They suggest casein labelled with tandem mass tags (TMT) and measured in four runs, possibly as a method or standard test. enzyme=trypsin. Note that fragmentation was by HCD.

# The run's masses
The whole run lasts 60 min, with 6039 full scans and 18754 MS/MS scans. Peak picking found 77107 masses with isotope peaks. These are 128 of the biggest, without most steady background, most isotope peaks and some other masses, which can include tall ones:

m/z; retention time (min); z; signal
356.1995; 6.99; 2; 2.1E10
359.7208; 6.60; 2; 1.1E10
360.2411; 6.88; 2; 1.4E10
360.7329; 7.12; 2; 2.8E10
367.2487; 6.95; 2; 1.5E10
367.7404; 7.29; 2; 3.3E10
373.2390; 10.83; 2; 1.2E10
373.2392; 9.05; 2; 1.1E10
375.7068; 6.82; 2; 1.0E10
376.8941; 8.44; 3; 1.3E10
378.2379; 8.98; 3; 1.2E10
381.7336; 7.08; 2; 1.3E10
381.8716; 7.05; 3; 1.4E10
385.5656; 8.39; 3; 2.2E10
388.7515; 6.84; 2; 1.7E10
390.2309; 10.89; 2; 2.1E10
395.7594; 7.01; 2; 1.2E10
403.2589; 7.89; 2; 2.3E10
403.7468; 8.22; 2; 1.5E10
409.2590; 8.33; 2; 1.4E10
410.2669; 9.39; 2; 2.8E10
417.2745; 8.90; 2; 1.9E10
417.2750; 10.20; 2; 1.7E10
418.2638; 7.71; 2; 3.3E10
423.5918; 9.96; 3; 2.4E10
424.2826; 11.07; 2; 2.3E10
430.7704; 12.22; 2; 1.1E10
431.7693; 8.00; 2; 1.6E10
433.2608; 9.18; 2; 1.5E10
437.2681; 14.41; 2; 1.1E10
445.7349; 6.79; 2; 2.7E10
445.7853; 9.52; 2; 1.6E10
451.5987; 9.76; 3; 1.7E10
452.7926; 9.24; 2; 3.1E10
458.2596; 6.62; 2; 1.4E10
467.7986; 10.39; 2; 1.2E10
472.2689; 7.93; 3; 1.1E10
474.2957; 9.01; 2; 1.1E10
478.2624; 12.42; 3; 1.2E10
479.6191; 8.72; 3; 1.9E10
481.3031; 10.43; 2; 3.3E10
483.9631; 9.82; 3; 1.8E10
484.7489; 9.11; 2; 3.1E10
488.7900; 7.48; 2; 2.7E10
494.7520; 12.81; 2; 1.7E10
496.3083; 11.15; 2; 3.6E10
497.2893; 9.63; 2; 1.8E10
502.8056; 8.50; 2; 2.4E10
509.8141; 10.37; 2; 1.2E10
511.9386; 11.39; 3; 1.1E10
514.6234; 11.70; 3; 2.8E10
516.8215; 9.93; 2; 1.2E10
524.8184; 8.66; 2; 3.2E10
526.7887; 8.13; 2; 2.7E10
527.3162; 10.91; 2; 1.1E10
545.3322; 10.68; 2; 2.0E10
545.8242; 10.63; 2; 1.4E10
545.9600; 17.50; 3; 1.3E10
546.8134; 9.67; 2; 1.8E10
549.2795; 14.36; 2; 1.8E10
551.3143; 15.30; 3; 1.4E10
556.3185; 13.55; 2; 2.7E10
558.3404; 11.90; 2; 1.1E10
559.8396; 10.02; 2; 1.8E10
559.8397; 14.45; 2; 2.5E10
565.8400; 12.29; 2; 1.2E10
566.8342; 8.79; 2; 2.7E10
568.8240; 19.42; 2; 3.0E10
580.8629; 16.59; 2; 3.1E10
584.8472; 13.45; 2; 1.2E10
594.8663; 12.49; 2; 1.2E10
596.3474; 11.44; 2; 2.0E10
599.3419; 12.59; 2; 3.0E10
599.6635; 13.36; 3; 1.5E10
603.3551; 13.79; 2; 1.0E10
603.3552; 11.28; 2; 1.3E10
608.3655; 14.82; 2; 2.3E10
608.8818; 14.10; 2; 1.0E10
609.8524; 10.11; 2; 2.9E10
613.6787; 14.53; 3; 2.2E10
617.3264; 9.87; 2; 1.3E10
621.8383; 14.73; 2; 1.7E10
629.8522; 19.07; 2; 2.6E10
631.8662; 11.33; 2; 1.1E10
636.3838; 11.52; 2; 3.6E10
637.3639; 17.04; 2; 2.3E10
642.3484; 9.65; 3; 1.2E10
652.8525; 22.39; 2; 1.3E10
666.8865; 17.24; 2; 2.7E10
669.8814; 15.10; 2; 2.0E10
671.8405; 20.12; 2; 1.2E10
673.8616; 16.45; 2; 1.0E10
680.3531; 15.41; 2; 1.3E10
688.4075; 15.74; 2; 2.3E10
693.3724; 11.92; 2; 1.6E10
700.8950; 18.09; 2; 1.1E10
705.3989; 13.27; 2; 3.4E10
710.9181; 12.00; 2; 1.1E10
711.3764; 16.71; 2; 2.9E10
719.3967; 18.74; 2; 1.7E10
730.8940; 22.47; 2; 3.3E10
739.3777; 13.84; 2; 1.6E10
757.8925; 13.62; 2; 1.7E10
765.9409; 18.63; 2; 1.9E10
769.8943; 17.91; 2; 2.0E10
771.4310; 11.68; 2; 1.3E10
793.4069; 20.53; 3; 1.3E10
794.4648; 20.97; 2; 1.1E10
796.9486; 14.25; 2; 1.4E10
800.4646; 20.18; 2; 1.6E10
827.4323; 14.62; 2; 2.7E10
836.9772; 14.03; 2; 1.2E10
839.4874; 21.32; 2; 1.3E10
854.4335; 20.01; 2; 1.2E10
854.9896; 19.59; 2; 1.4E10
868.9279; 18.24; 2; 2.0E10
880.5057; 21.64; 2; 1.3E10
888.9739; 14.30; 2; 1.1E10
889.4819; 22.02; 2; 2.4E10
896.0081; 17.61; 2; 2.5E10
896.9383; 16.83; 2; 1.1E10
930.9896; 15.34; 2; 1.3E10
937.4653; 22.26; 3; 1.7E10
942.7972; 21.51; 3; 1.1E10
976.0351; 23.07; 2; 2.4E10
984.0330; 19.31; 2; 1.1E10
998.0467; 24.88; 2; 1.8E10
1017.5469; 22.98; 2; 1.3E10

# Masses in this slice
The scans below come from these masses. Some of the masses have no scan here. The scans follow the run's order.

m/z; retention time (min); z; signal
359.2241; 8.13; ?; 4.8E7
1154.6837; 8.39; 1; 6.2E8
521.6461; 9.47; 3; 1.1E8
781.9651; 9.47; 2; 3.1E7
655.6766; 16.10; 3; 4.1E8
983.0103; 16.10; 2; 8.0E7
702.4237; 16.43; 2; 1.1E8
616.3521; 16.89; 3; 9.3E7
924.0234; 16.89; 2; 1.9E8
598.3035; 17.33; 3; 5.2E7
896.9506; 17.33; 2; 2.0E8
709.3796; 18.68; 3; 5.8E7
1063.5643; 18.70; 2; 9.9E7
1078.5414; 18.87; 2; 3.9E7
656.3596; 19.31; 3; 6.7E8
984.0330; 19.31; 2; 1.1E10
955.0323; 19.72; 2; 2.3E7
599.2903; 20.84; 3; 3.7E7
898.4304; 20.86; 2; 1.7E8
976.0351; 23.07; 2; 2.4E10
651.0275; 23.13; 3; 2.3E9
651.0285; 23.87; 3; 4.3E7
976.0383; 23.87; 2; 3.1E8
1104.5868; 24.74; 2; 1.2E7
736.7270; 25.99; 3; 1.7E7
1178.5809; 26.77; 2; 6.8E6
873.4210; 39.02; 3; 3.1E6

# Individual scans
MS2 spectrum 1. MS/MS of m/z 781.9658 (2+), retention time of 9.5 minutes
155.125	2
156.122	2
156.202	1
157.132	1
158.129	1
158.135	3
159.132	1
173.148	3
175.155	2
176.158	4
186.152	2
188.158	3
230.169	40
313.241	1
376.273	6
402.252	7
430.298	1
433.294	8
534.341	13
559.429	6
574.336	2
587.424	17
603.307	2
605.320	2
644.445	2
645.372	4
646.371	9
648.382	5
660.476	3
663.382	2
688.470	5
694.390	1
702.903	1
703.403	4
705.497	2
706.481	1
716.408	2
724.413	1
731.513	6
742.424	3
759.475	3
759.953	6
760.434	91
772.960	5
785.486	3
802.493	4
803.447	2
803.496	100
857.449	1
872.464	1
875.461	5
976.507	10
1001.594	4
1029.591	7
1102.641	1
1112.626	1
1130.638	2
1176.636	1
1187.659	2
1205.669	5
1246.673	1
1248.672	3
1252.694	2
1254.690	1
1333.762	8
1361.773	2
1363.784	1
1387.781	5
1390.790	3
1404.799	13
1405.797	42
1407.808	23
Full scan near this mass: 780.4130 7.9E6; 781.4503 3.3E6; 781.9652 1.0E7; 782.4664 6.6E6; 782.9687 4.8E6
ID: [+229.1629]-K[+229.1629]TDPETGK[+229.1629]
Estimated confidence: confident, 99%
Explained peaks: 376.273 (y1), 433.294 (y2), 534.341 (y3), 663.382 (y4), 760.434 (y5), 875.461 (y6), 976.507 (y7), 587.424 (b1), 688.470 (b2), 803.496 (b3), 1029.591 (b5), 1130.638 (b6), 1187.659 (b7), 645.372 (y4-H2O), 742.424 (y5-H2O), 857.449 (y6-H2O), 785.486 (b3-H2O), 1112.626 (b6-H2O), 559.429 (a1), 660.476 (a2), 1001.594 (a5), 1102.641 (a6), 772.960 (precursor-H2O++), 230.169 (whole tag)

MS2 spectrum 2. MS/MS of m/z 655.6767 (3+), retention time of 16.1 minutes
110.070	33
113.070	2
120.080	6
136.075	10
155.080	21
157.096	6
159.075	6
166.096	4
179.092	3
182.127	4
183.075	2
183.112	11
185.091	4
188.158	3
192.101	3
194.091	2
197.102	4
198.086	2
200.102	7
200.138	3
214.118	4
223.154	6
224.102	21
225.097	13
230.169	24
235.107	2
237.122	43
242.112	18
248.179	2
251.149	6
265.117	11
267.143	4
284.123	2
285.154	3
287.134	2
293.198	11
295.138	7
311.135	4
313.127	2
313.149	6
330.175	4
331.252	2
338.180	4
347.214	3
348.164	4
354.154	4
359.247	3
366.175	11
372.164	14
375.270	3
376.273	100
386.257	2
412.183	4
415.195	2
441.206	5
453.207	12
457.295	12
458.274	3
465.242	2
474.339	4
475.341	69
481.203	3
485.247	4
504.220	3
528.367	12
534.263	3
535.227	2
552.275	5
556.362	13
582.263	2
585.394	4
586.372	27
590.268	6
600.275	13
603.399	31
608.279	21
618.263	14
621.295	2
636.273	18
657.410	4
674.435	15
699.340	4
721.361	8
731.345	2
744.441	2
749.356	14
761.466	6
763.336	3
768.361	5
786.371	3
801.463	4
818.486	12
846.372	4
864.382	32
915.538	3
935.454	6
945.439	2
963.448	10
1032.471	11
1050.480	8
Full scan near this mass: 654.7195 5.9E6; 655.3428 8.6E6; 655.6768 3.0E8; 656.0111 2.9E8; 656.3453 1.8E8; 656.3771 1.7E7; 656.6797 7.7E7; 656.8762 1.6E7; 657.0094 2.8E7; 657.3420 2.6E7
ID: TYFSHIDVSPGSAQVK[+229.1629]
Estimated confidence: confident, 99%
Explained peaks: 376.273 (y1), 475.341 (y2), 603.399 (y3), 674.435 (y4), 761.466 (y5), 818.486 (y6), 915.538 (y7), 458.274 (y7++), 265.117 (b2), 412.183 (b3), 636.273 (b5), 749.356 (b6), 864.382 (b7), 963.448 (b8), 1050.480 (b9), 359.247 (y1-NH3), 586.372 (y3-NH3), 657.410 (y4-NH3), 744.441 (y5-NH3), 801.463 (y6-NH3), 481.203 (b4-H2O), 618.263 (b5-H2O), 731.345 (b6-H2O), 366.175 (b6-H2O++), 846.372 (b7-H2O), 945.439 (b8-H2O), 1032.471 (b9-H2O), 786.371 (b15-H2O++), 237.122 (a2), 608.279 (a5), 721.361 (a6), 935.454 (a8), 155.080 (int PG), 157.096 (int SP-CO), 159.075 (int SA), 185.091 (int SP), 197.102 (int SH-CO), 200.102 (int AQ), 223.154 (int HI-CO), 224.102 (int SPG-H2O), 225.097 (int SH), 235.107 (int FS), 242.112 (int SPG), 251.149 (int HI), 287.134 (int SAQ), 311.135 (int YF), 313.149 (int PGSA), 338.180 (int SHI), 354.154 (int FSH-H2O), 372.164 (int FSH), 441.206 (int PGSAQ), 453.207 (int SHID), 465.242 (int HIDV), 485.247 (int FSHI), 535.227 (int YFSH), 110.070 (immonium H), 120.080 (immonium F), 136.075 (immonium Y), 230.169 (whole tag)

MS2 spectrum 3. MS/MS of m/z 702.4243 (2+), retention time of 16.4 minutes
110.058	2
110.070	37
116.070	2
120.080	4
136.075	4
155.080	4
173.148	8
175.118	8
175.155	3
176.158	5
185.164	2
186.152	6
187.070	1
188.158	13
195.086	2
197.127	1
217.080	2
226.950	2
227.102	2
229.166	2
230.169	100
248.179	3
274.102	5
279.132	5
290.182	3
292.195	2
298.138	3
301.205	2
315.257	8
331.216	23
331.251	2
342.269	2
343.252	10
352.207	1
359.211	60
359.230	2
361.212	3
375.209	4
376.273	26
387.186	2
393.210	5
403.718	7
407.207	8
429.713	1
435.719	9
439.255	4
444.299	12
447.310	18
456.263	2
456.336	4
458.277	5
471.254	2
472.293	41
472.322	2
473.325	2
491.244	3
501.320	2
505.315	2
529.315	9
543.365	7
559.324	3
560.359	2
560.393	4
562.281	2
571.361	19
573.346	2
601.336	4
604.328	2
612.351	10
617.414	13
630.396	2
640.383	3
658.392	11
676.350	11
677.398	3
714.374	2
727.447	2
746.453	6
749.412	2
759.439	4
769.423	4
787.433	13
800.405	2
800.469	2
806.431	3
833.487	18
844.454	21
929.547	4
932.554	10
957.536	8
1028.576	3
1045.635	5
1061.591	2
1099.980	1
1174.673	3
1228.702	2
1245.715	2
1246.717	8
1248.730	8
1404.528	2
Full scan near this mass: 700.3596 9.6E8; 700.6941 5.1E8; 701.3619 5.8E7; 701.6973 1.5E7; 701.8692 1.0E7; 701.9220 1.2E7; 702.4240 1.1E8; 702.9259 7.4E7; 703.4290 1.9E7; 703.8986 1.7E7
ID: [+229.1629]-ELVSEGIAK[+229.1629]
Estimated confidence: confident, 99%
Explained peaks: 376.273 (y1), 447.310 (y2), 560.393 (y3), 617.414 (y4), 746.453 (y5), 833.487 (y6), 932.554 (y7), 1045.635 (y8), 359.211 (b1), 472.293 (b2), 571.361 (b3), 658.392 (b4), 787.433 (b5), 844.454 (b6), 957.536 (b7), 1028.576 (b8), 640.383 (b4-H2O), 769.423 (b5-H2O), 331.216 (a1), 444.299 (a2), 543.365 (a3), 630.396 (a4), 759.439 (a5), 929.547 (a7), 187.070 (int EG), 217.080 (int SE), 274.102 (int SEG), 387.186 (int SEGI), 230.169 (whole tag)

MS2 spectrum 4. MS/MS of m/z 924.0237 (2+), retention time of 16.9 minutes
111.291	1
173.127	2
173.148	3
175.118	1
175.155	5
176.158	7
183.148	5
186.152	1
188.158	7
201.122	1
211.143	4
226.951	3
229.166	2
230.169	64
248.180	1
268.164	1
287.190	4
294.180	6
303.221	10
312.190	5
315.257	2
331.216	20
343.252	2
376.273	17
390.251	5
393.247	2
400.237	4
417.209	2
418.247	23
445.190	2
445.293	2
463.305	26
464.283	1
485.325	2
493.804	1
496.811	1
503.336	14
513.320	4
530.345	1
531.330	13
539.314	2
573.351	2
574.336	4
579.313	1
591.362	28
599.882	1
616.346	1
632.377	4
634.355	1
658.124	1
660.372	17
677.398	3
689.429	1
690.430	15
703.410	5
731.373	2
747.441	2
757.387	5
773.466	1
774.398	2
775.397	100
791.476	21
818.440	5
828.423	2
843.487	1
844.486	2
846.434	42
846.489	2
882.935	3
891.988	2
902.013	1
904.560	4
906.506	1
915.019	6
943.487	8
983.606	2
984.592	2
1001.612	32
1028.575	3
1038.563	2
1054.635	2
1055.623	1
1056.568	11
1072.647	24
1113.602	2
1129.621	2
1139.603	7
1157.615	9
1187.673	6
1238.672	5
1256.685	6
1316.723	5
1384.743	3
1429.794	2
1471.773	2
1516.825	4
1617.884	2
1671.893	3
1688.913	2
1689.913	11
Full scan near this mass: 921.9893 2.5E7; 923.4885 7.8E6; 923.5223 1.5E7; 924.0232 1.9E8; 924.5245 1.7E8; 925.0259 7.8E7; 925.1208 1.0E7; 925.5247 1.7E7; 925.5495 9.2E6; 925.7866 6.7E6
ID: [+229.1629]-TSIEDAPITVQSK[+229.1629]
Estimated confidence: confident, 99%
Explained peaks: 376.273 (y1), 463.305 (y2), 591.362 (y3), 690.430 (y4), 791.476 (y5), 904.560 (y6), 1001.612 (y7), 1072.647 (y8), 1187.673 (y9), 1316.723 (y10), 1429.794 (y11), 1516.825 (y12), 331.216 (b1), 418.247 (b2), 531.330 (b3), 660.372 (b4), 775.397 (b5), 846.434 (b6), 943.487 (b7), 1056.568 (b8), 1157.615 (b9), 1256.685 (b10), 1384.743 (b11), 1471.773 (b12), 445.293 (y2-H2O), 573.351 (y3-H2O), 574.336 (y3-NH3), 773.466 (y5-H2O), 983.606 (y7-H2O), 984.592 (y7-NH3), 1054.635 (y8-H2O), 1055.623 (y8-NH3), 400.237 (b2-H2O), 513.320 (b3-H2O), 757.387 (b5-H2O), 828.423 (b6-H2O), 1038.563 (b8-H2O), 1139.603 (b9-H2O), 1238.672 (b10-H2O), 303.221 (a1), 390.251 (a2), 503.336 (a3), 632.377 (a4), 818.440 (a6), 1028.575 (a8), 1129.621 (a9), 915.019 (precursor-H2O++), 173.127 (int SI-CO), 183.148 (int PI-CO), 201.122 (int SI), 211.143 (int PI), 294.180 (int PIT-H2O), 312.190 (int PIT), 445.190 (int SIED), 539.314 (int PITVQ), 230.169 (whole tag)

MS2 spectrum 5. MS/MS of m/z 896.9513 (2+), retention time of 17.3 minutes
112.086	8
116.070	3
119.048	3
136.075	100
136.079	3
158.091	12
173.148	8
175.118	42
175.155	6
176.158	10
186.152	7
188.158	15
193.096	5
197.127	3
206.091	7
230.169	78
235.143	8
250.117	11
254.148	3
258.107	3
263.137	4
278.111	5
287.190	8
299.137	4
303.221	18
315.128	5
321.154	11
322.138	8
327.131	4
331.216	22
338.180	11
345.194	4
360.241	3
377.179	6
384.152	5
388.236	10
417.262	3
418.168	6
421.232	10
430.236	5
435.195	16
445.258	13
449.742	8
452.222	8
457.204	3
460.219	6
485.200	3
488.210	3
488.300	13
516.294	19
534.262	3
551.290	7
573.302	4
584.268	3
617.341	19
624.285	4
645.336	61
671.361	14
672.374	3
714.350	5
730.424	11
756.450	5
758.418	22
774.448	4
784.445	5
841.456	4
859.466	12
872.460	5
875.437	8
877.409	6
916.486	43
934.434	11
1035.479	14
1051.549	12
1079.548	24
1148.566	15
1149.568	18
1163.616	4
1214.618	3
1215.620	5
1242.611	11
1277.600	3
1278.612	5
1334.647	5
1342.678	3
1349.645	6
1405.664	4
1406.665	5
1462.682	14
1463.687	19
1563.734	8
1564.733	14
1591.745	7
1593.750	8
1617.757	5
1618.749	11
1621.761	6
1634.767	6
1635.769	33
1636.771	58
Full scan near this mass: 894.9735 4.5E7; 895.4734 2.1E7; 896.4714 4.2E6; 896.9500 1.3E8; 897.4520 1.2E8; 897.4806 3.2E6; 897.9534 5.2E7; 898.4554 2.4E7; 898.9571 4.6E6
ID: [+229.1629]-TGGAEITGYYVNYR
Estimated confidence: confident, 99%
Explained peaks: 175.118 (y1), 338.180 (y2), 452.222 (y3), 551.290 (y4), 714.350 (y5), 877.409 (y6), 934.434 (y7), 1035.479 (y8), 1148.566 (y9), 1277.600 (y10), 1405.664 (y12), 1462.682 (y13), 331.216 (b1), 388.236 (b2), 445.258 (b3), 516.294 (b4), 645.336 (b5), 758.418 (b6), 859.466 (b7), 916.486 (b8), 1079.548 (b9), 1242.611 (b10), 158.091 (y1-NH3), 321.154 (y2-NH3), 435.195 (y3-NH3), 534.262 (y4-NH3), 841.456 (b7-H2O), 303.221 (a1), 360.241 (a2), 417.262 (a3), 488.300 (a4), 617.341 (a5), 730.424 (a6), 1051.549 (a9), 1214.618 (a10), 235.143 (int YV-CO), 250.117 (int NY-CO), 258.107 (int GAE), 263.137 (int YV), 278.111 (int NY), 299.137 (int YY-CO), 315.128 (int GGAE), 322.138 (int TGY), 327.131 (int YY), 377.179 (int YVN), 384.152 (int GYY), 485.200 (int TGYY), 112.086 (immonium R-NH3), 136.075 (immonium Y), 230.169 (whole tag), 1149.568 (y9 isotope), 1406.665 (y12 isotope), 1463.687 (y13 isotope)

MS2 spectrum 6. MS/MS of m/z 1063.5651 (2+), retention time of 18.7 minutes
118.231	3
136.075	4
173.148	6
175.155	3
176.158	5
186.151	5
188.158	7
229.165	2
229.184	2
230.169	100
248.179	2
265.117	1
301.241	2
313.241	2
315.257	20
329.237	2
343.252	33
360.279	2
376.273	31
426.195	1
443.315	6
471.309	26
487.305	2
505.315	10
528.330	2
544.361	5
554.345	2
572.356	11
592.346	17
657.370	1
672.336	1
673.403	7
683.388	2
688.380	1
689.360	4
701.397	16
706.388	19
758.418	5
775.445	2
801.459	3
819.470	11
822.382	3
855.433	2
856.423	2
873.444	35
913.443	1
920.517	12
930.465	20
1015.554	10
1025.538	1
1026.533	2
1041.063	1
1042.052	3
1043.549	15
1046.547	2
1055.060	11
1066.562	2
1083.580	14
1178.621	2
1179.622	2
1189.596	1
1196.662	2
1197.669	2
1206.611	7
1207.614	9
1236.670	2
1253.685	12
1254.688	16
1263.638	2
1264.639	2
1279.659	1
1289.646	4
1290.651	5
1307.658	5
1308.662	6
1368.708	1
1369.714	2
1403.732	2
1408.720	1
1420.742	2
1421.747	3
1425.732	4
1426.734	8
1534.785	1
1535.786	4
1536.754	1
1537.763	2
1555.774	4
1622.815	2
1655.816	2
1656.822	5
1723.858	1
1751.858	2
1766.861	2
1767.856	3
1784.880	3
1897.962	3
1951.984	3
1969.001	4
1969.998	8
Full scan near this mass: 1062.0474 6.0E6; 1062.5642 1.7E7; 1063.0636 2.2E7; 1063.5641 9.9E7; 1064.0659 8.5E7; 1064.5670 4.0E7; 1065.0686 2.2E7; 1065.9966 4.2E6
ID: [+229.1629]-LQTEGDGIYTLNSEK[+229.1629]
Estimated confidence: confident, 99%
Explained peaks: 376.273 (y1), 505.315 (y2), 592.346 (y3), 706.388 (y4), 819.470 (y5), 920.517 (y6), 1083.580 (y7), 1196.662 (y8), 1253.685 (y9), 1368.708 (y10), 1425.732 (y11), 1655.816 (y13), 343.252 (b1), 471.309 (b2), 572.356 (b3), 701.397 (b4), 758.418 (b5), 873.444 (b6), 930.465 (b7), 1043.549 (b8), 1206.611 (b9), 1307.658 (b10), 1420.742 (b11), 1534.785 (b12), 487.305 (y2-H2O), 688.380 (y4-H2O), 689.360 (y4-NH3), 801.459 (y5-H2O), 1066.562 (y7-NH3), 1536.754 (y12-H2O), 1766.861 (y14-NH3), 554.345 (b3-H2O), 683.388 (b4-H2O), 855.433 (b6-H2O), 856.423 (b6-NH3), 913.443 (b7-NH3), 1025.538 (b8-H2O), 1289.646 (b10-H2O), 315.257 (a1), 443.315 (a2), 544.361 (a3), 673.403 (a4), 1015.554 (a8), 1178.621 (a9), 1279.659 (a10), 1055.060 (precursor-NH3++), 265.117 (int YT), 136.075 (immonium Y), 230.169 (whole tag), 1179.622 (a9 isotope), 1197.669 (y8 isotope), 1207.614 (b9 isotope), 1254.688 (y9 isotope), 1290.651 (b10-H2O isotope), 1308.662 (b10 isotope), 1421.747 (b11 isotope), 1537.763 (y12-H2O isotope), 1767.856 (y14-NH3 isotope)

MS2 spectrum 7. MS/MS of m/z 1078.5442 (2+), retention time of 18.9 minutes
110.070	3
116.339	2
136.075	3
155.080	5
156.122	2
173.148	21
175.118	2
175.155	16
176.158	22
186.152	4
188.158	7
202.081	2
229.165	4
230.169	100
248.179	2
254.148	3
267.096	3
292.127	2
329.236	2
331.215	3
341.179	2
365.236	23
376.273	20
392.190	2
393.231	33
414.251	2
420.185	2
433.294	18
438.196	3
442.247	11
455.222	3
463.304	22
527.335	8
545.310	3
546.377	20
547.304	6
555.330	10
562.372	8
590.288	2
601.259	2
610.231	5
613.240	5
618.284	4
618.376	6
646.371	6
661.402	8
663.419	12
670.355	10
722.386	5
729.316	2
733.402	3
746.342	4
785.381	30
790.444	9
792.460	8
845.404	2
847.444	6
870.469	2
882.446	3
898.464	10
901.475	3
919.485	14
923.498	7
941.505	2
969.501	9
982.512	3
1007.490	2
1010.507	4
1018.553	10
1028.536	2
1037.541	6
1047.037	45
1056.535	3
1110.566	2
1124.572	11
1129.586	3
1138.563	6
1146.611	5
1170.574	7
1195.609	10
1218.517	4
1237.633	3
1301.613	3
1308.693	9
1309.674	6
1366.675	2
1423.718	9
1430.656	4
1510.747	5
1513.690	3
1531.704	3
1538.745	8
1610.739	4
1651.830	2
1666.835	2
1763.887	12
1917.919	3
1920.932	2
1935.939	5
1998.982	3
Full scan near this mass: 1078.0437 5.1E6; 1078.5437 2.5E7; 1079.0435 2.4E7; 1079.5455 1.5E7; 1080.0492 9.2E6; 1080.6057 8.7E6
ID: [+229.1629]-M[+15.9949]EINDLASNMETVSK[+229.1629]
Estimated confidence: confident, 99%
Explained peaks: 376.273 (y1), 463.304 (y2), 562.372 (y3), 663.419 (y4), 792.460 (y5), 923.498 (y6), 1037.541 (y7), 1124.572 (y8), 1195.609 (y9), 1308.693 (y10), 1423.718 (y11), 442.247 (b2-CH4SO), 555.330 (b3-CH4SO), 230.169 (whole tag)
Another precursor seems to contribute: [+229.1629]-YPGVSNYQVEEDIGK[+229.1629] (2+, m/z 1078.56): 433.294 (y2), 546.377 (y3), 547.304 (b3), 646.371 (b4), 661.402 (y4), 733.402 (b5), 790.444 (y5), 847.444 (b6), 919.485 (y6), 1010.507 (b7), 1018.553 (y7), 1138.563 (b8), 1146.611 (y8), 1237.633 (b9), 1309.674 (y9), 1366.675 (b10), 1510.747 (y11), 1610.739 (b12), 1666.835 (y13), 1763.887 (y14)

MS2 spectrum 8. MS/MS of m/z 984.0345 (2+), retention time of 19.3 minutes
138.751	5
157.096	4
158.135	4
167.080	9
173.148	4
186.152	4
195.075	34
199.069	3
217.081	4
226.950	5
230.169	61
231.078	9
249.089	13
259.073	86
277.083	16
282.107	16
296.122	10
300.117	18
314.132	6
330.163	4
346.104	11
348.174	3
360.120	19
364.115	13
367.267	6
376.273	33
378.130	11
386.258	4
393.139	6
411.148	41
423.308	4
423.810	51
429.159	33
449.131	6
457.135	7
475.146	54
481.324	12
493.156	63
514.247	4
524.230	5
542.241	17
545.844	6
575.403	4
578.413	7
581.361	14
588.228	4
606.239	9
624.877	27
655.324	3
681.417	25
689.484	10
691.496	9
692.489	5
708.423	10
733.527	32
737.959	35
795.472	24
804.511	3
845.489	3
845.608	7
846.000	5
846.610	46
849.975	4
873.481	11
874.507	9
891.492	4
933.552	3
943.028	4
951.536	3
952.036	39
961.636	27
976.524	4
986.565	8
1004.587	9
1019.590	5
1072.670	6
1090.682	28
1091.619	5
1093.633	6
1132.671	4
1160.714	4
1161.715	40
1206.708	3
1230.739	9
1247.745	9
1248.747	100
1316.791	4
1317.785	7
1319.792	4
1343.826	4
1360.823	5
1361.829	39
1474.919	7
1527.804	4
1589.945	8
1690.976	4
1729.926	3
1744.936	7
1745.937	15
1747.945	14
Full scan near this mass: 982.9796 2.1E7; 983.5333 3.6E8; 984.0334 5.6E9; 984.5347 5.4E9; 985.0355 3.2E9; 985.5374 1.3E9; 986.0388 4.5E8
ID: [+42.0106]-SM[+15.9949]TDLLSAEDIK[+229.1629]K[+229.1629]
Estimated confidence: confident, 99%
Explained peaks: 376.273 (y1), 733.527 (y2), 846.610 (y3), 961.636 (y4), 1090.682 (y5), 1161.715 (y6), 581.361 (y6++), 1248.747 (y7), 624.877 (y7++), 1361.829 (y8), 681.417 (y8++), 1474.919 (y9), 737.959 (y9++), 1589.945 (y10), 795.472 (y10++), 1690.976 (y11), 846.000 (y11++), 277.083 (b2), 378.130 (b3), 493.156 (b4), 606.239 (b5), 1072.670 (y5-H2O), 1230.739 (y7-H2O), 1343.826 (y8-H2O), 259.073 (b2-H2O), 314.132 (b3-CH4SO), 360.120 (b3-H2O), 429.159 (b4-CH4SO), 475.146 (b4-H2O), 542.241 (b5-CH4SO), 588.228 (b5-H2O), 655.324 (b6-CH4SO), 1527.804 (b12-CH4SO), 249.089 (a2), 952.036 (precursor-CH4SO++), 199.069 (int TD-H2O), 217.081 (int TD), 330.163 (int TDL), 346.104 (int M[+15.9949]TD-H2O), 364.115 (int M[+15.9949]TD), 230.169 (whole tag)

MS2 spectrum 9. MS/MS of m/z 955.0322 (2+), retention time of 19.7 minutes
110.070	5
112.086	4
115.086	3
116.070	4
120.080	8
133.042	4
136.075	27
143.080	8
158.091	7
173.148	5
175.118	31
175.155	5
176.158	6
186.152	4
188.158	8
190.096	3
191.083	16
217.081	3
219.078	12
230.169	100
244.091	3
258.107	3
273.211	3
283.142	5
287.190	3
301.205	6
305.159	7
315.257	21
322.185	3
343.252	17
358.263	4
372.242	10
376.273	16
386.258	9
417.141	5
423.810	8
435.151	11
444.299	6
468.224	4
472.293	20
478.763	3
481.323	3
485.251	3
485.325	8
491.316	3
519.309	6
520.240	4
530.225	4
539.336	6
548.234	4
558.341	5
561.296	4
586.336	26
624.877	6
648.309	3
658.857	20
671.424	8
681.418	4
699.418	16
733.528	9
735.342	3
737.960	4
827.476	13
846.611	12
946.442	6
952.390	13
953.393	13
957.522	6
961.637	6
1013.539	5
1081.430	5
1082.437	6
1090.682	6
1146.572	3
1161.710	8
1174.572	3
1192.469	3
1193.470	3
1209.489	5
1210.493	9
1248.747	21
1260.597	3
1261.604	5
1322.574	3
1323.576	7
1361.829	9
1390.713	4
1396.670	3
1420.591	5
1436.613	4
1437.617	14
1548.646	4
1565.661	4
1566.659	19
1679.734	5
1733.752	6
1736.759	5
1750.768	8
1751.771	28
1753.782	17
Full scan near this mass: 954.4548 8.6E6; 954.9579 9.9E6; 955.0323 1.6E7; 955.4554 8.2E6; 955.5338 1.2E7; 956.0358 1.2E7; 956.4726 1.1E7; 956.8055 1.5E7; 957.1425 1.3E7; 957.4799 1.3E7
Against scan 8, this peptide measures about 58.00 Da lighter. Recurring here: scan 8's y4, y5, y6, y7, y7++, y8, y8++ and y9++. Moved by the same mass: that scan's b2 to 219.078, b4 to 435.151, b5 to 548.234.
ID: SMTDLLSAEDIK[+229.1629]K[+229.1629]
Estimated confidence: confident, 99%
Explained peaks: 376.273 (y1), 733.528 (y2), 846.611 (y3), 961.637 (y4), 1090.682 (y5), 1161.710 (y6), 1248.747 (y7), 624.877 (y7++), 1361.829 (y8), 681.418 (y8++), 737.960 (y9++), 219.078 (b2), 435.151 (b4), 548.234 (b5), 358.263 (y1-H2O), 417.141 (b4-H2O), 530.225 (b5-H2O), 191.083 (a2), 520.240 (a5), 230.169 (whole tag)

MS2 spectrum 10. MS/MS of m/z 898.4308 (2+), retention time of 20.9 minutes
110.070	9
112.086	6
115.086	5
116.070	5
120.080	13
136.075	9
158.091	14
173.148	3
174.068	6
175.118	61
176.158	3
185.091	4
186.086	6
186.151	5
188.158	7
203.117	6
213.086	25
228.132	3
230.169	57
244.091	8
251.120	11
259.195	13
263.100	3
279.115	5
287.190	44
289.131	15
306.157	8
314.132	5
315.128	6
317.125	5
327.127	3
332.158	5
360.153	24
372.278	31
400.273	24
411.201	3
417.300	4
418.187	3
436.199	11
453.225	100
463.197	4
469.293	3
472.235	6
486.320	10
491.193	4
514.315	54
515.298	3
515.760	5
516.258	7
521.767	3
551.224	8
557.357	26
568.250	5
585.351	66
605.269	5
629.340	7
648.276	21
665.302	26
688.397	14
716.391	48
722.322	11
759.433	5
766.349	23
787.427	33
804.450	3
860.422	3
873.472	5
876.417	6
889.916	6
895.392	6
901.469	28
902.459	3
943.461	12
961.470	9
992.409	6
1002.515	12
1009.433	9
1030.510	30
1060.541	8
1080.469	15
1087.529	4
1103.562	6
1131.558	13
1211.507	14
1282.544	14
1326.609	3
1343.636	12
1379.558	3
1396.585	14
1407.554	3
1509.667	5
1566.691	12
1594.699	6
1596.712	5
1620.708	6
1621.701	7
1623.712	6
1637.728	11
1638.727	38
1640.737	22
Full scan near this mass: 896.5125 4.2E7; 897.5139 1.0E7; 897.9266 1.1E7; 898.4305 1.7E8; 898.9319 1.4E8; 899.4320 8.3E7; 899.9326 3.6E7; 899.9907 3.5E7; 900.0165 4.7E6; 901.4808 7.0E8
ID: [+229.1629]-GLNAMANETPDFMR
Estimated confidence: confident, 99%
Explained peaks: 175.118 (y1), 306.157 (y2), 453.225 (y3), 568.250 (y4), 665.302 (y5), 766.349 (y6), 895.392 (y7), 1009.433 (y8), 1080.469 (y9), 1211.507 (y10), 1282.544 (y11), 1396.585 (y12), 1509.667 (y13), 287.190 (b1), 400.273 (b2), 514.315 (b3), 585.351 (b4), 716.391 (b5), 787.427 (b6), 901.469 (b7), 1030.510 (b8), 1131.558 (b9), 1343.636 (b11), 158.091 (y1-NH3), 289.131 (y2-NH3), 436.199 (y3-NH3), 551.224 (y4-NH3), 648.276 (y5-NH3), 992.409 (y8-NH3), 1379.558 (y12-NH3), 1326.609 (b11-NH3), 259.195 (a1), 372.278 (a2), 486.320 (a3), 557.357 (a4), 688.397 (a5), 759.433 (a6), 873.472 (a7), 1002.515 (a8), 1103.562 (a9), 889.916 (precursor-NH3++), 185.091 (int PD-CO), 186.086 (int NA), 213.086 (int PD), 228.132 (int LN), 244.091 (int NE), 251.120 (int FM-CO), 263.100 (int DF), 279.115 (int FM), 314.132 (int TPD), 315.128 (int ANE), 317.125 (int NAM), 360.153 (int PDF), 491.193 (int PDFM), 112.086 (immonium R-NH3), 120.080 (immonium F), 230.169 (whole tag)

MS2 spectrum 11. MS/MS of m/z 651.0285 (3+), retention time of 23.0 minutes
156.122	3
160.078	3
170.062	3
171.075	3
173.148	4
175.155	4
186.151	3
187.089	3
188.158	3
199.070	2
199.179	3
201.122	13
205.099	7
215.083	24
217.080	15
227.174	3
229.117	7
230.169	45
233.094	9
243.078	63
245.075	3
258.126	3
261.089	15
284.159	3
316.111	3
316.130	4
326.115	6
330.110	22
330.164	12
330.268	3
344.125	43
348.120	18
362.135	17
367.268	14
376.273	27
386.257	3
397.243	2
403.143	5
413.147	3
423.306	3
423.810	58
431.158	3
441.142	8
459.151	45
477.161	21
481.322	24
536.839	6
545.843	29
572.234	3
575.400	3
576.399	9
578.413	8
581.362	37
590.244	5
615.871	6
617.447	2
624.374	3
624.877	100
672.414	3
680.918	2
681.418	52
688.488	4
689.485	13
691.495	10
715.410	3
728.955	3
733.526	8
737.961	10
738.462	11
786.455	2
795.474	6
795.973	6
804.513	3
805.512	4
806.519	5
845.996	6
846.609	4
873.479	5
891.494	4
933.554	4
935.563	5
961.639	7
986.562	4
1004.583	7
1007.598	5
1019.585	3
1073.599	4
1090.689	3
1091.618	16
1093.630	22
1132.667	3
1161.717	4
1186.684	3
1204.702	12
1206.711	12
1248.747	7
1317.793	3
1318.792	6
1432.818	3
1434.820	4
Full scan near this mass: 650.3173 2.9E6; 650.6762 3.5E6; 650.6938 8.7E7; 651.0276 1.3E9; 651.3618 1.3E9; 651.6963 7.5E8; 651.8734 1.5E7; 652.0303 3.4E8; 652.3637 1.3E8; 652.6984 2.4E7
Compared with scan 8, this peptide measures about 15.99 Da lighter. Shared peaks include scan 8's y6, y6++, y7, y7++, y8++, y9++, y10++ and y11++. Moved by the same mass: that scan's b2 to 261.089, b3 to 362.135, b4 to 477.161, b5 to 590.244.
ID: [+42.0106]-SMTDLLSAEDIK[+229.1629]K[+229.1629]
Estimated confidence: confident, 99%
Explained peaks: 376.273 (y1), 733.526 (y2), 367.268 (y2++), 846.609 (y3), 423.810 (y3++), 961.639 (y4), 481.322 (y4++), 1090.689 (y5), 545.843 (y5++), 1161.717 (y6), 581.362 (y6++), 1248.747 (y7), 624.877 (y7++), 681.418 (y8++), 737.961 (y9++), 795.474 (y10++), 845.996 (y11++), 261.089 (b2), 362.135 (b3), 477.161 (b4), 590.244 (b5), 536.839 (y5-H2O++), 615.871 (y7-H2O++), 672.414 (y8-H2O++), 728.955 (y9-H2O++), 243.078 (b2-H2O), 344.125 (b3-H2O), 459.151 (b4-H2O), 572.234 (b5-H2O), 233.094 (a2), 199.070 (int TD-H2O), 199.179 (int LL-CO), 201.122 (int LS), 217.080 (int TD), 227.174 (int LL), 229.117 (int DL), 245.075 (int ED), 316.111 (int AED), 330.110 (int MTD-H2O), 330.164 (int TDL), 348.120 (int MTD), 403.143 (int SAED), 715.410 (int EDIK[+229.1629]), 230.169 (whole tag), 738.462 (y9++ isotope), 795.973 (y10++ isotope)

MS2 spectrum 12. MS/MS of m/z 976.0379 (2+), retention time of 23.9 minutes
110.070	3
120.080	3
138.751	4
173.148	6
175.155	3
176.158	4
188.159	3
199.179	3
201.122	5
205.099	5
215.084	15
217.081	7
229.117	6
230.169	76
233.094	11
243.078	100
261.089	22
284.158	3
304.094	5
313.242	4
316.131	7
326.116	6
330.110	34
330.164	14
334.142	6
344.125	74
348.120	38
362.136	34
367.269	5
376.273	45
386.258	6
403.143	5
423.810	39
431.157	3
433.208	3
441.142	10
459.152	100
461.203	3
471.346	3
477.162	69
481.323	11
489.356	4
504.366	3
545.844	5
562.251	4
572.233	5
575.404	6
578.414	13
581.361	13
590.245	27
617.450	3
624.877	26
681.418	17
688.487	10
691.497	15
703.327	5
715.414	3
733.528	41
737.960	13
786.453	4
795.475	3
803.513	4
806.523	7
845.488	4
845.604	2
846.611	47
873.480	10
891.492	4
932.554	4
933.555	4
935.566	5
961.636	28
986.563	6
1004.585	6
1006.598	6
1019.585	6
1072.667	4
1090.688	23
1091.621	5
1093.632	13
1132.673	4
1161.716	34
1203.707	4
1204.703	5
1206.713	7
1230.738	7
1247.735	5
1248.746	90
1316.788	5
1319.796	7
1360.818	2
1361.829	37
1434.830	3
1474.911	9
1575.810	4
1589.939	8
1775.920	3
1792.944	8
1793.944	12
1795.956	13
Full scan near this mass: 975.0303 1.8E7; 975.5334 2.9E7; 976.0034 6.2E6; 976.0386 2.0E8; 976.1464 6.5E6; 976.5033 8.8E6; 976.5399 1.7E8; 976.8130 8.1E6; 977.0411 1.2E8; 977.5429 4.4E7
The same neutral mass as scan 11, in a different charge state. The peaks in common include scan 11's y5, y6, y6++, y7, y7++, y8++, y9++ and y10++.
ID: [+42.0106]-SMTDLLSAEDIK[+229.1629]K[+229.1629]
Estimated confidence: confident, 99%
Explained peaks: 376.273 (y1), 733.528 (y2), 846.611 (y3), 961.636 (y4), 1090.688 (y5), 1161.716 (y6), 581.361 (y6++), 1248.746 (y7), 624.877 (y7++), 1361.829 (y8), 681.418 (y8++), 1474.911 (y9), 737.960 (y9++), 1589.939 (y10), 795.475 (y10++), 261.089 (b2), 362.136 (b3), 477.162 (b4), 590.245 (b5), 703.327 (b6), 1575.810 (b12), 1072.667 (y5-H2O), 1230.738 (y7-H2O), 243.078 (b2-H2O), 344.125 (b3-H2O), 459.152 (b4-H2O), 572.233 (b5-H2O), 233.094 (a2), 334.142 (a3), 562.251 (a5), 201.122 (int LS), 217.081 (int TD), 229.117 (int DL), 330.110 (int MTD-H2O), 330.164 (int TDL), 348.120 (int MTD), 403.143 (int SAED), 461.203 (int MTDL), 471.346 (int IK[+229.1629]), 715.414 (int EDIK[+229.1629]), 230.169 (whole tag)

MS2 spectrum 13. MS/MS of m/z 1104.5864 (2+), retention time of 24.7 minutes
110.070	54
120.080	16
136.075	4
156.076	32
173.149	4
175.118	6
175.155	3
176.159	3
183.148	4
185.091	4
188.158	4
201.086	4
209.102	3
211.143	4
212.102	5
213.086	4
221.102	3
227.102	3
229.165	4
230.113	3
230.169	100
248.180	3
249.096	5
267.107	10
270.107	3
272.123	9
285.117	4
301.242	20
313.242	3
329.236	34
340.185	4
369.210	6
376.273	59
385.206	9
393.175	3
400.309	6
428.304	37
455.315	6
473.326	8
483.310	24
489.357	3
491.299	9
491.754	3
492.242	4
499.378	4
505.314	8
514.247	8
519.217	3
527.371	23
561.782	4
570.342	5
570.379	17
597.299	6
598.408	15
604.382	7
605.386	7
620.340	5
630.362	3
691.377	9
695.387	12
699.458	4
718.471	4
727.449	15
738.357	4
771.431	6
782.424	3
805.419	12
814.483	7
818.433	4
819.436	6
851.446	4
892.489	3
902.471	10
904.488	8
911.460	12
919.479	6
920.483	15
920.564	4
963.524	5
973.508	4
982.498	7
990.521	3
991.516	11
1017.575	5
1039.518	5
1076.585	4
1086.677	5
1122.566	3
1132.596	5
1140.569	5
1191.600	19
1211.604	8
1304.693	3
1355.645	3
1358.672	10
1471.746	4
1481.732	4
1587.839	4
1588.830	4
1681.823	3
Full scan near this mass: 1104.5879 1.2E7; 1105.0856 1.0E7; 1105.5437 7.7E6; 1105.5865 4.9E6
ID: [+229.1629]-VVVAESFDDIVNAEDK[+229.1629]
Estimated confidence: confident, 99%
Explained peaks: 376.273 (y1), 491.299 (y2), 620.340 (y3), 691.377 (y4), 805.419 (y5), 904.488 (y6), 1017.575 (y7), 1132.596 (y8), 1481.732 (y11), 329.236 (b1), 428.304 (b2), 527.371 (b3), 598.408 (b4), 727.449 (b5), 814.483 (b6), 1191.600 (b9), 1304.693 (b10), 1588.830 (b13), 301.242 (a1), 400.309 (a2), 499.378 (a3), 699.458 (a5), 120.080 (immonium F), 230.169 (whole tag)

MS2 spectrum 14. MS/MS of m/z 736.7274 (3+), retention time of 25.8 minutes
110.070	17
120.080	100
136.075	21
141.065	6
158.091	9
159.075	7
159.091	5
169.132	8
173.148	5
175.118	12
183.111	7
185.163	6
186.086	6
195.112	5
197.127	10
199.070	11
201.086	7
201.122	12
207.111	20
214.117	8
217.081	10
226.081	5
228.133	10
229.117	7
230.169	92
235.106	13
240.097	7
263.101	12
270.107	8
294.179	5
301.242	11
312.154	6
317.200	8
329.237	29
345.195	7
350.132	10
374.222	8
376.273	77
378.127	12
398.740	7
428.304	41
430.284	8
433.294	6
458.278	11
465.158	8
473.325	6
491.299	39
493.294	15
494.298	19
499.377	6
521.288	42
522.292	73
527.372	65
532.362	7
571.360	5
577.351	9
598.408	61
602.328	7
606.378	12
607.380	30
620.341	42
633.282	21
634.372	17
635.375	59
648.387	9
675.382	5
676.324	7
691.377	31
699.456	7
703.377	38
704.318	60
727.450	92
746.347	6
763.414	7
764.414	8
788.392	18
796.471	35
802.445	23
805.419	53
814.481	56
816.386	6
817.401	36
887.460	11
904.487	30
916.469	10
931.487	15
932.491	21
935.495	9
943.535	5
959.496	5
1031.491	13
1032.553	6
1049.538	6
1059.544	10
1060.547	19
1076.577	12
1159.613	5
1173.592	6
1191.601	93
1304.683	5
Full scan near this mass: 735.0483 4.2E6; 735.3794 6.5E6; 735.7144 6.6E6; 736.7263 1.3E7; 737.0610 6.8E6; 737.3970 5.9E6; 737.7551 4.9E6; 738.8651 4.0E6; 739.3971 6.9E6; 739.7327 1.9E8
The same neutral mass as scan 13, at another charge. Recurring here: scan 13's b9, b10, y1, y2, y3, y4, y5 and y6.
ID: [+229.1629]-VVVAESFDDIVNAEDK[+229.1629]
Estimated confidence: confident, 99%
Explained peaks: 376.273 (y1), 491.299 (y2), 620.341 (y3), 691.377 (y4), 805.419 (y5), 904.487 (y6), 329.237 (b1), 428.304 (b2), 527.372 (b3), 598.408 (b4), 727.450 (b5), 814.481 (b6), 1076.577 (b8), 1191.601 (b9), 1304.683 (b10), 602.328 (y3-H2O), 788.392 (y5-NH3), 887.460 (y6-NH3), 796.471 (b6-H2O), 943.535 (b7-H2O), 1173.592 (b9-H2O), 301.242 (a1), 499.377 (a3), 699.456 (a5), 158.091 (int NA-CO), 186.086 (int NA), 199.070 (int ES-H2O), 201.086 (int AE), 201.122 (int DI-CO), 207.111 (int SF-CO), 214.117 (int VN), 217.081 (int ES), 229.117 (int DI), 235.106 (int SF), 263.101 (int FD), 350.132 (int SFD), 378.127 (int FDD), 465.158 (int SFDD), 120.080 (immonium F), 230.169 (whole tag)

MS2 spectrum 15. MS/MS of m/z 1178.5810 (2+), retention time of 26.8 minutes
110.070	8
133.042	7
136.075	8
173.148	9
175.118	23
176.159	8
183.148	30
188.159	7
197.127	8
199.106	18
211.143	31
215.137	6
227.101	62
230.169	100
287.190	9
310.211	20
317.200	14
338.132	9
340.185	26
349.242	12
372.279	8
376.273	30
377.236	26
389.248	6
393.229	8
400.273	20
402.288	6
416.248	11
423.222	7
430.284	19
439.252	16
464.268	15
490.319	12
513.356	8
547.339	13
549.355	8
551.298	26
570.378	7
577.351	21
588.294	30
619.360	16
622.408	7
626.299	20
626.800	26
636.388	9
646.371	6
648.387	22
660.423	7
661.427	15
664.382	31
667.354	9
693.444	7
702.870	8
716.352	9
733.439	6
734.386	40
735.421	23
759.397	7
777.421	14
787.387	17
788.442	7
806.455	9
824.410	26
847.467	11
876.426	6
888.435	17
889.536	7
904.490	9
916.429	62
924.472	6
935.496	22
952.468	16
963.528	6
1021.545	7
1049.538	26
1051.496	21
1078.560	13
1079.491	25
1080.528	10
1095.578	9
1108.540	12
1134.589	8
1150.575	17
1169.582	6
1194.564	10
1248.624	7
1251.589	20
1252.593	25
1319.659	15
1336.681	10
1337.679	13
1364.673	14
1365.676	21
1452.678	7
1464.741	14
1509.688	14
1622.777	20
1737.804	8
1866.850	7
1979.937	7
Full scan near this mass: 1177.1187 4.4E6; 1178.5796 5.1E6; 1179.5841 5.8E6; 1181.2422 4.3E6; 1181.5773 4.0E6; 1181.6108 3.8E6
ID: [+229.1629]-FIEDLGSQEAMEGTMVTLR
Estimated confidence: confident, 99%
Explained peaks: 175.118 (y1), 389.248 (y3), 777.421 (y7), 1108.540 (y10), 1452.678 (y13), 1509.688 (y14), 1622.777 (y15), 1866.850 (y17), 1979.937 (y18), 377.236 (b1), 490.319 (b2), 619.360 (b3), 734.386 (b4), 847.467 (b5), 904.490 (b6), 1248.624 (b9), 1319.659 (b10), 1737.804 (b14), 349.242 (a1), 1169.582 (precursor-H2O++), 230.169 (whole tag)

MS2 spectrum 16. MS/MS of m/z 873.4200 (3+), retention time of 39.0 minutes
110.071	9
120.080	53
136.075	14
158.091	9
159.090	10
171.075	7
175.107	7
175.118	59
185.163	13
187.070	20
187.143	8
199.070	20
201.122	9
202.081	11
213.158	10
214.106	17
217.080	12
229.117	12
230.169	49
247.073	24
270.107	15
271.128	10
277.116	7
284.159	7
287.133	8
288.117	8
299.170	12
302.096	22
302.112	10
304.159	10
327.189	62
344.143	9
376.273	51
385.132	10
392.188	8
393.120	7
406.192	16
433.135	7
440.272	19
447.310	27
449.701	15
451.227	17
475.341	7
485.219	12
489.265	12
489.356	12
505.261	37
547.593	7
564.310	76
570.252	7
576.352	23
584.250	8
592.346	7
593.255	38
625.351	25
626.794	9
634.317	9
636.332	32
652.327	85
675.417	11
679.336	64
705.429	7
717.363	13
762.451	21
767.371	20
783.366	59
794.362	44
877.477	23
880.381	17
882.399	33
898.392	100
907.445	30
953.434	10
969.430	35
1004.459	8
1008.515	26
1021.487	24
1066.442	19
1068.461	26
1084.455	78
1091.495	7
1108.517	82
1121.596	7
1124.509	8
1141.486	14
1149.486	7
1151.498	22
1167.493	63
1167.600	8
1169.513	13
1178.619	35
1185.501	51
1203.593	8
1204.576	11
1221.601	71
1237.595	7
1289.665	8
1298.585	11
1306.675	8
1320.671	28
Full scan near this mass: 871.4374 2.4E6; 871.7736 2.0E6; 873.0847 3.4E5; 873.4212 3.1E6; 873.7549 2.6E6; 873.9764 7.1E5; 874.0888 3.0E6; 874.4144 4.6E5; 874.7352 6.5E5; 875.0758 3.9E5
ID: [+229.1629]-C[+57.0215]VFM[+15.9949]DADTLVLSNIDDLFER
Estimated confidence: confident, 99%
Explained peaks: 175.118 (y1), 304.159 (y2), 451.227 (y3), 564.310 (y4), 679.336 (y5), 794.362 (y6), 907.445 (y7), 1021.487 (y8), 1108.517 (y9), 1221.601 (y10), 1320.671 (y11), 489.265 (b2), 636.332 (b3), 783.366 (b4), 898.392 (b5), 969.430 (b6), 1084.455 (b7), 1185.501 (b8), 1298.585 (b9), 158.091 (y1-NH3), 287.133 (y2-NH3), 1004.459 (y8-NH3), 1091.495 (y9-NH3), 1203.593 (y10-H2O), 1204.576 (y10-NH3), 652.327 (y11-NH3++), 880.381 (b5-H2O), 1066.442 (b7-H2O), 1167.493 (b8-H2O), 185.163 (int LV-CO), 187.070 (int DA), 199.070 (int DT-H2O), 201.122 (int LS), 202.081 (int SN), 213.158 (int LV), 217.080 (int DT), 229.117 (int ID), 270.107 (int ADT-H2O), 277.116 (int FE), 288.117 (int ADT), 302.096 (int DAD), 344.143 (int IDD), 120.080 (immonium F), 230.169 (whole tag)

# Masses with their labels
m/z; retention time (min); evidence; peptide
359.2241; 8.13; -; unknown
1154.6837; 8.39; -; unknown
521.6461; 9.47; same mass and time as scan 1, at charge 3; [+229.1629]-K[+229.1629]TDPETGK[+229.1629]
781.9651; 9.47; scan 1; [+229.1629]-K[+229.1629]TDPETGK[+229.1629]
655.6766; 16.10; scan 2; TYFSHIDVSPGSAQVK[+229.1629]
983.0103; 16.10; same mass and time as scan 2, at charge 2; TYFSHIDVSPGSAQVK[+229.1629]
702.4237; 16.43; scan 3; [+229.1629]-ELVSEGIAK[+229.1629]
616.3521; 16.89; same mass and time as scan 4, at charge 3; [+229.1629]-TSIEDAPITVQSK[+229.1629]
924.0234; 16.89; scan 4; [+229.1629]-TSIEDAPITVQSK[+229.1629]
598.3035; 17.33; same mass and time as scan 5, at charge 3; [+229.1629]-TGGAEITGYYVNYR
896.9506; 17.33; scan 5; [+229.1629]-TGGAEITGYYVNYR
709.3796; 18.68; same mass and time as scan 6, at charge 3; [+229.1629]-LQTEGDGIYTLNSEK[+229.1629]
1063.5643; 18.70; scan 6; [+229.1629]-LQTEGDGIYTLNSEK[+229.1629]
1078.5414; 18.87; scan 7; [+229.1629]-M[+15.9949]EINDLASNMETVSK[+229.1629]
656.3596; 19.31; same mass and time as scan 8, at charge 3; [+42.0106]-SM[+15.9949]TDLLSAEDIK[+229.1629]K[+229.1629]
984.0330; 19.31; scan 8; [+42.0106]-SM[+15.9949]TDLLSAEDIK[+229.1629]K[+229.1629]
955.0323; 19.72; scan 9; SMTDLLSAEDIK[+229.1629]K[+229.1629]
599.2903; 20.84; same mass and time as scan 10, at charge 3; [+229.1629]-GLNAMANETPDFMR
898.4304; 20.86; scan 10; [+229.1629]-GLNAMANETPDFMR
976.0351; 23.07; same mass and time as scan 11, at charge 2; [+42.0106]-SMTDLLSAEDIK[+229.1629]K[+229.1629]
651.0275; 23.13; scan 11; [+42.0106]-SMTDLLSAEDIK[+229.1629]K[+229.1629]
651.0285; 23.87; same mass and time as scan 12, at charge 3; [+42.0106]-SMTDLLSAEDIK[+229.1629]K[+229.1629]
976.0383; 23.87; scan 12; [+42.0106]-SMTDLLSAEDIK[+229.1629]K[+229.1629]
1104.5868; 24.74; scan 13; [+229.1629]-VVVAESFDDIVNAEDK[+229.1629]
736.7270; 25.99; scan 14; [+229.1629]-VVVAESFDDIVNAEDK[+229.1629]
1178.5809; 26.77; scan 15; [+229.1629]-FIEDLGSQEAMEGTMVTLR
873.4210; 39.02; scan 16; [+229.1629]-C[+57.0215]VFM[+15.9949]DADTLVLSNIDDLFER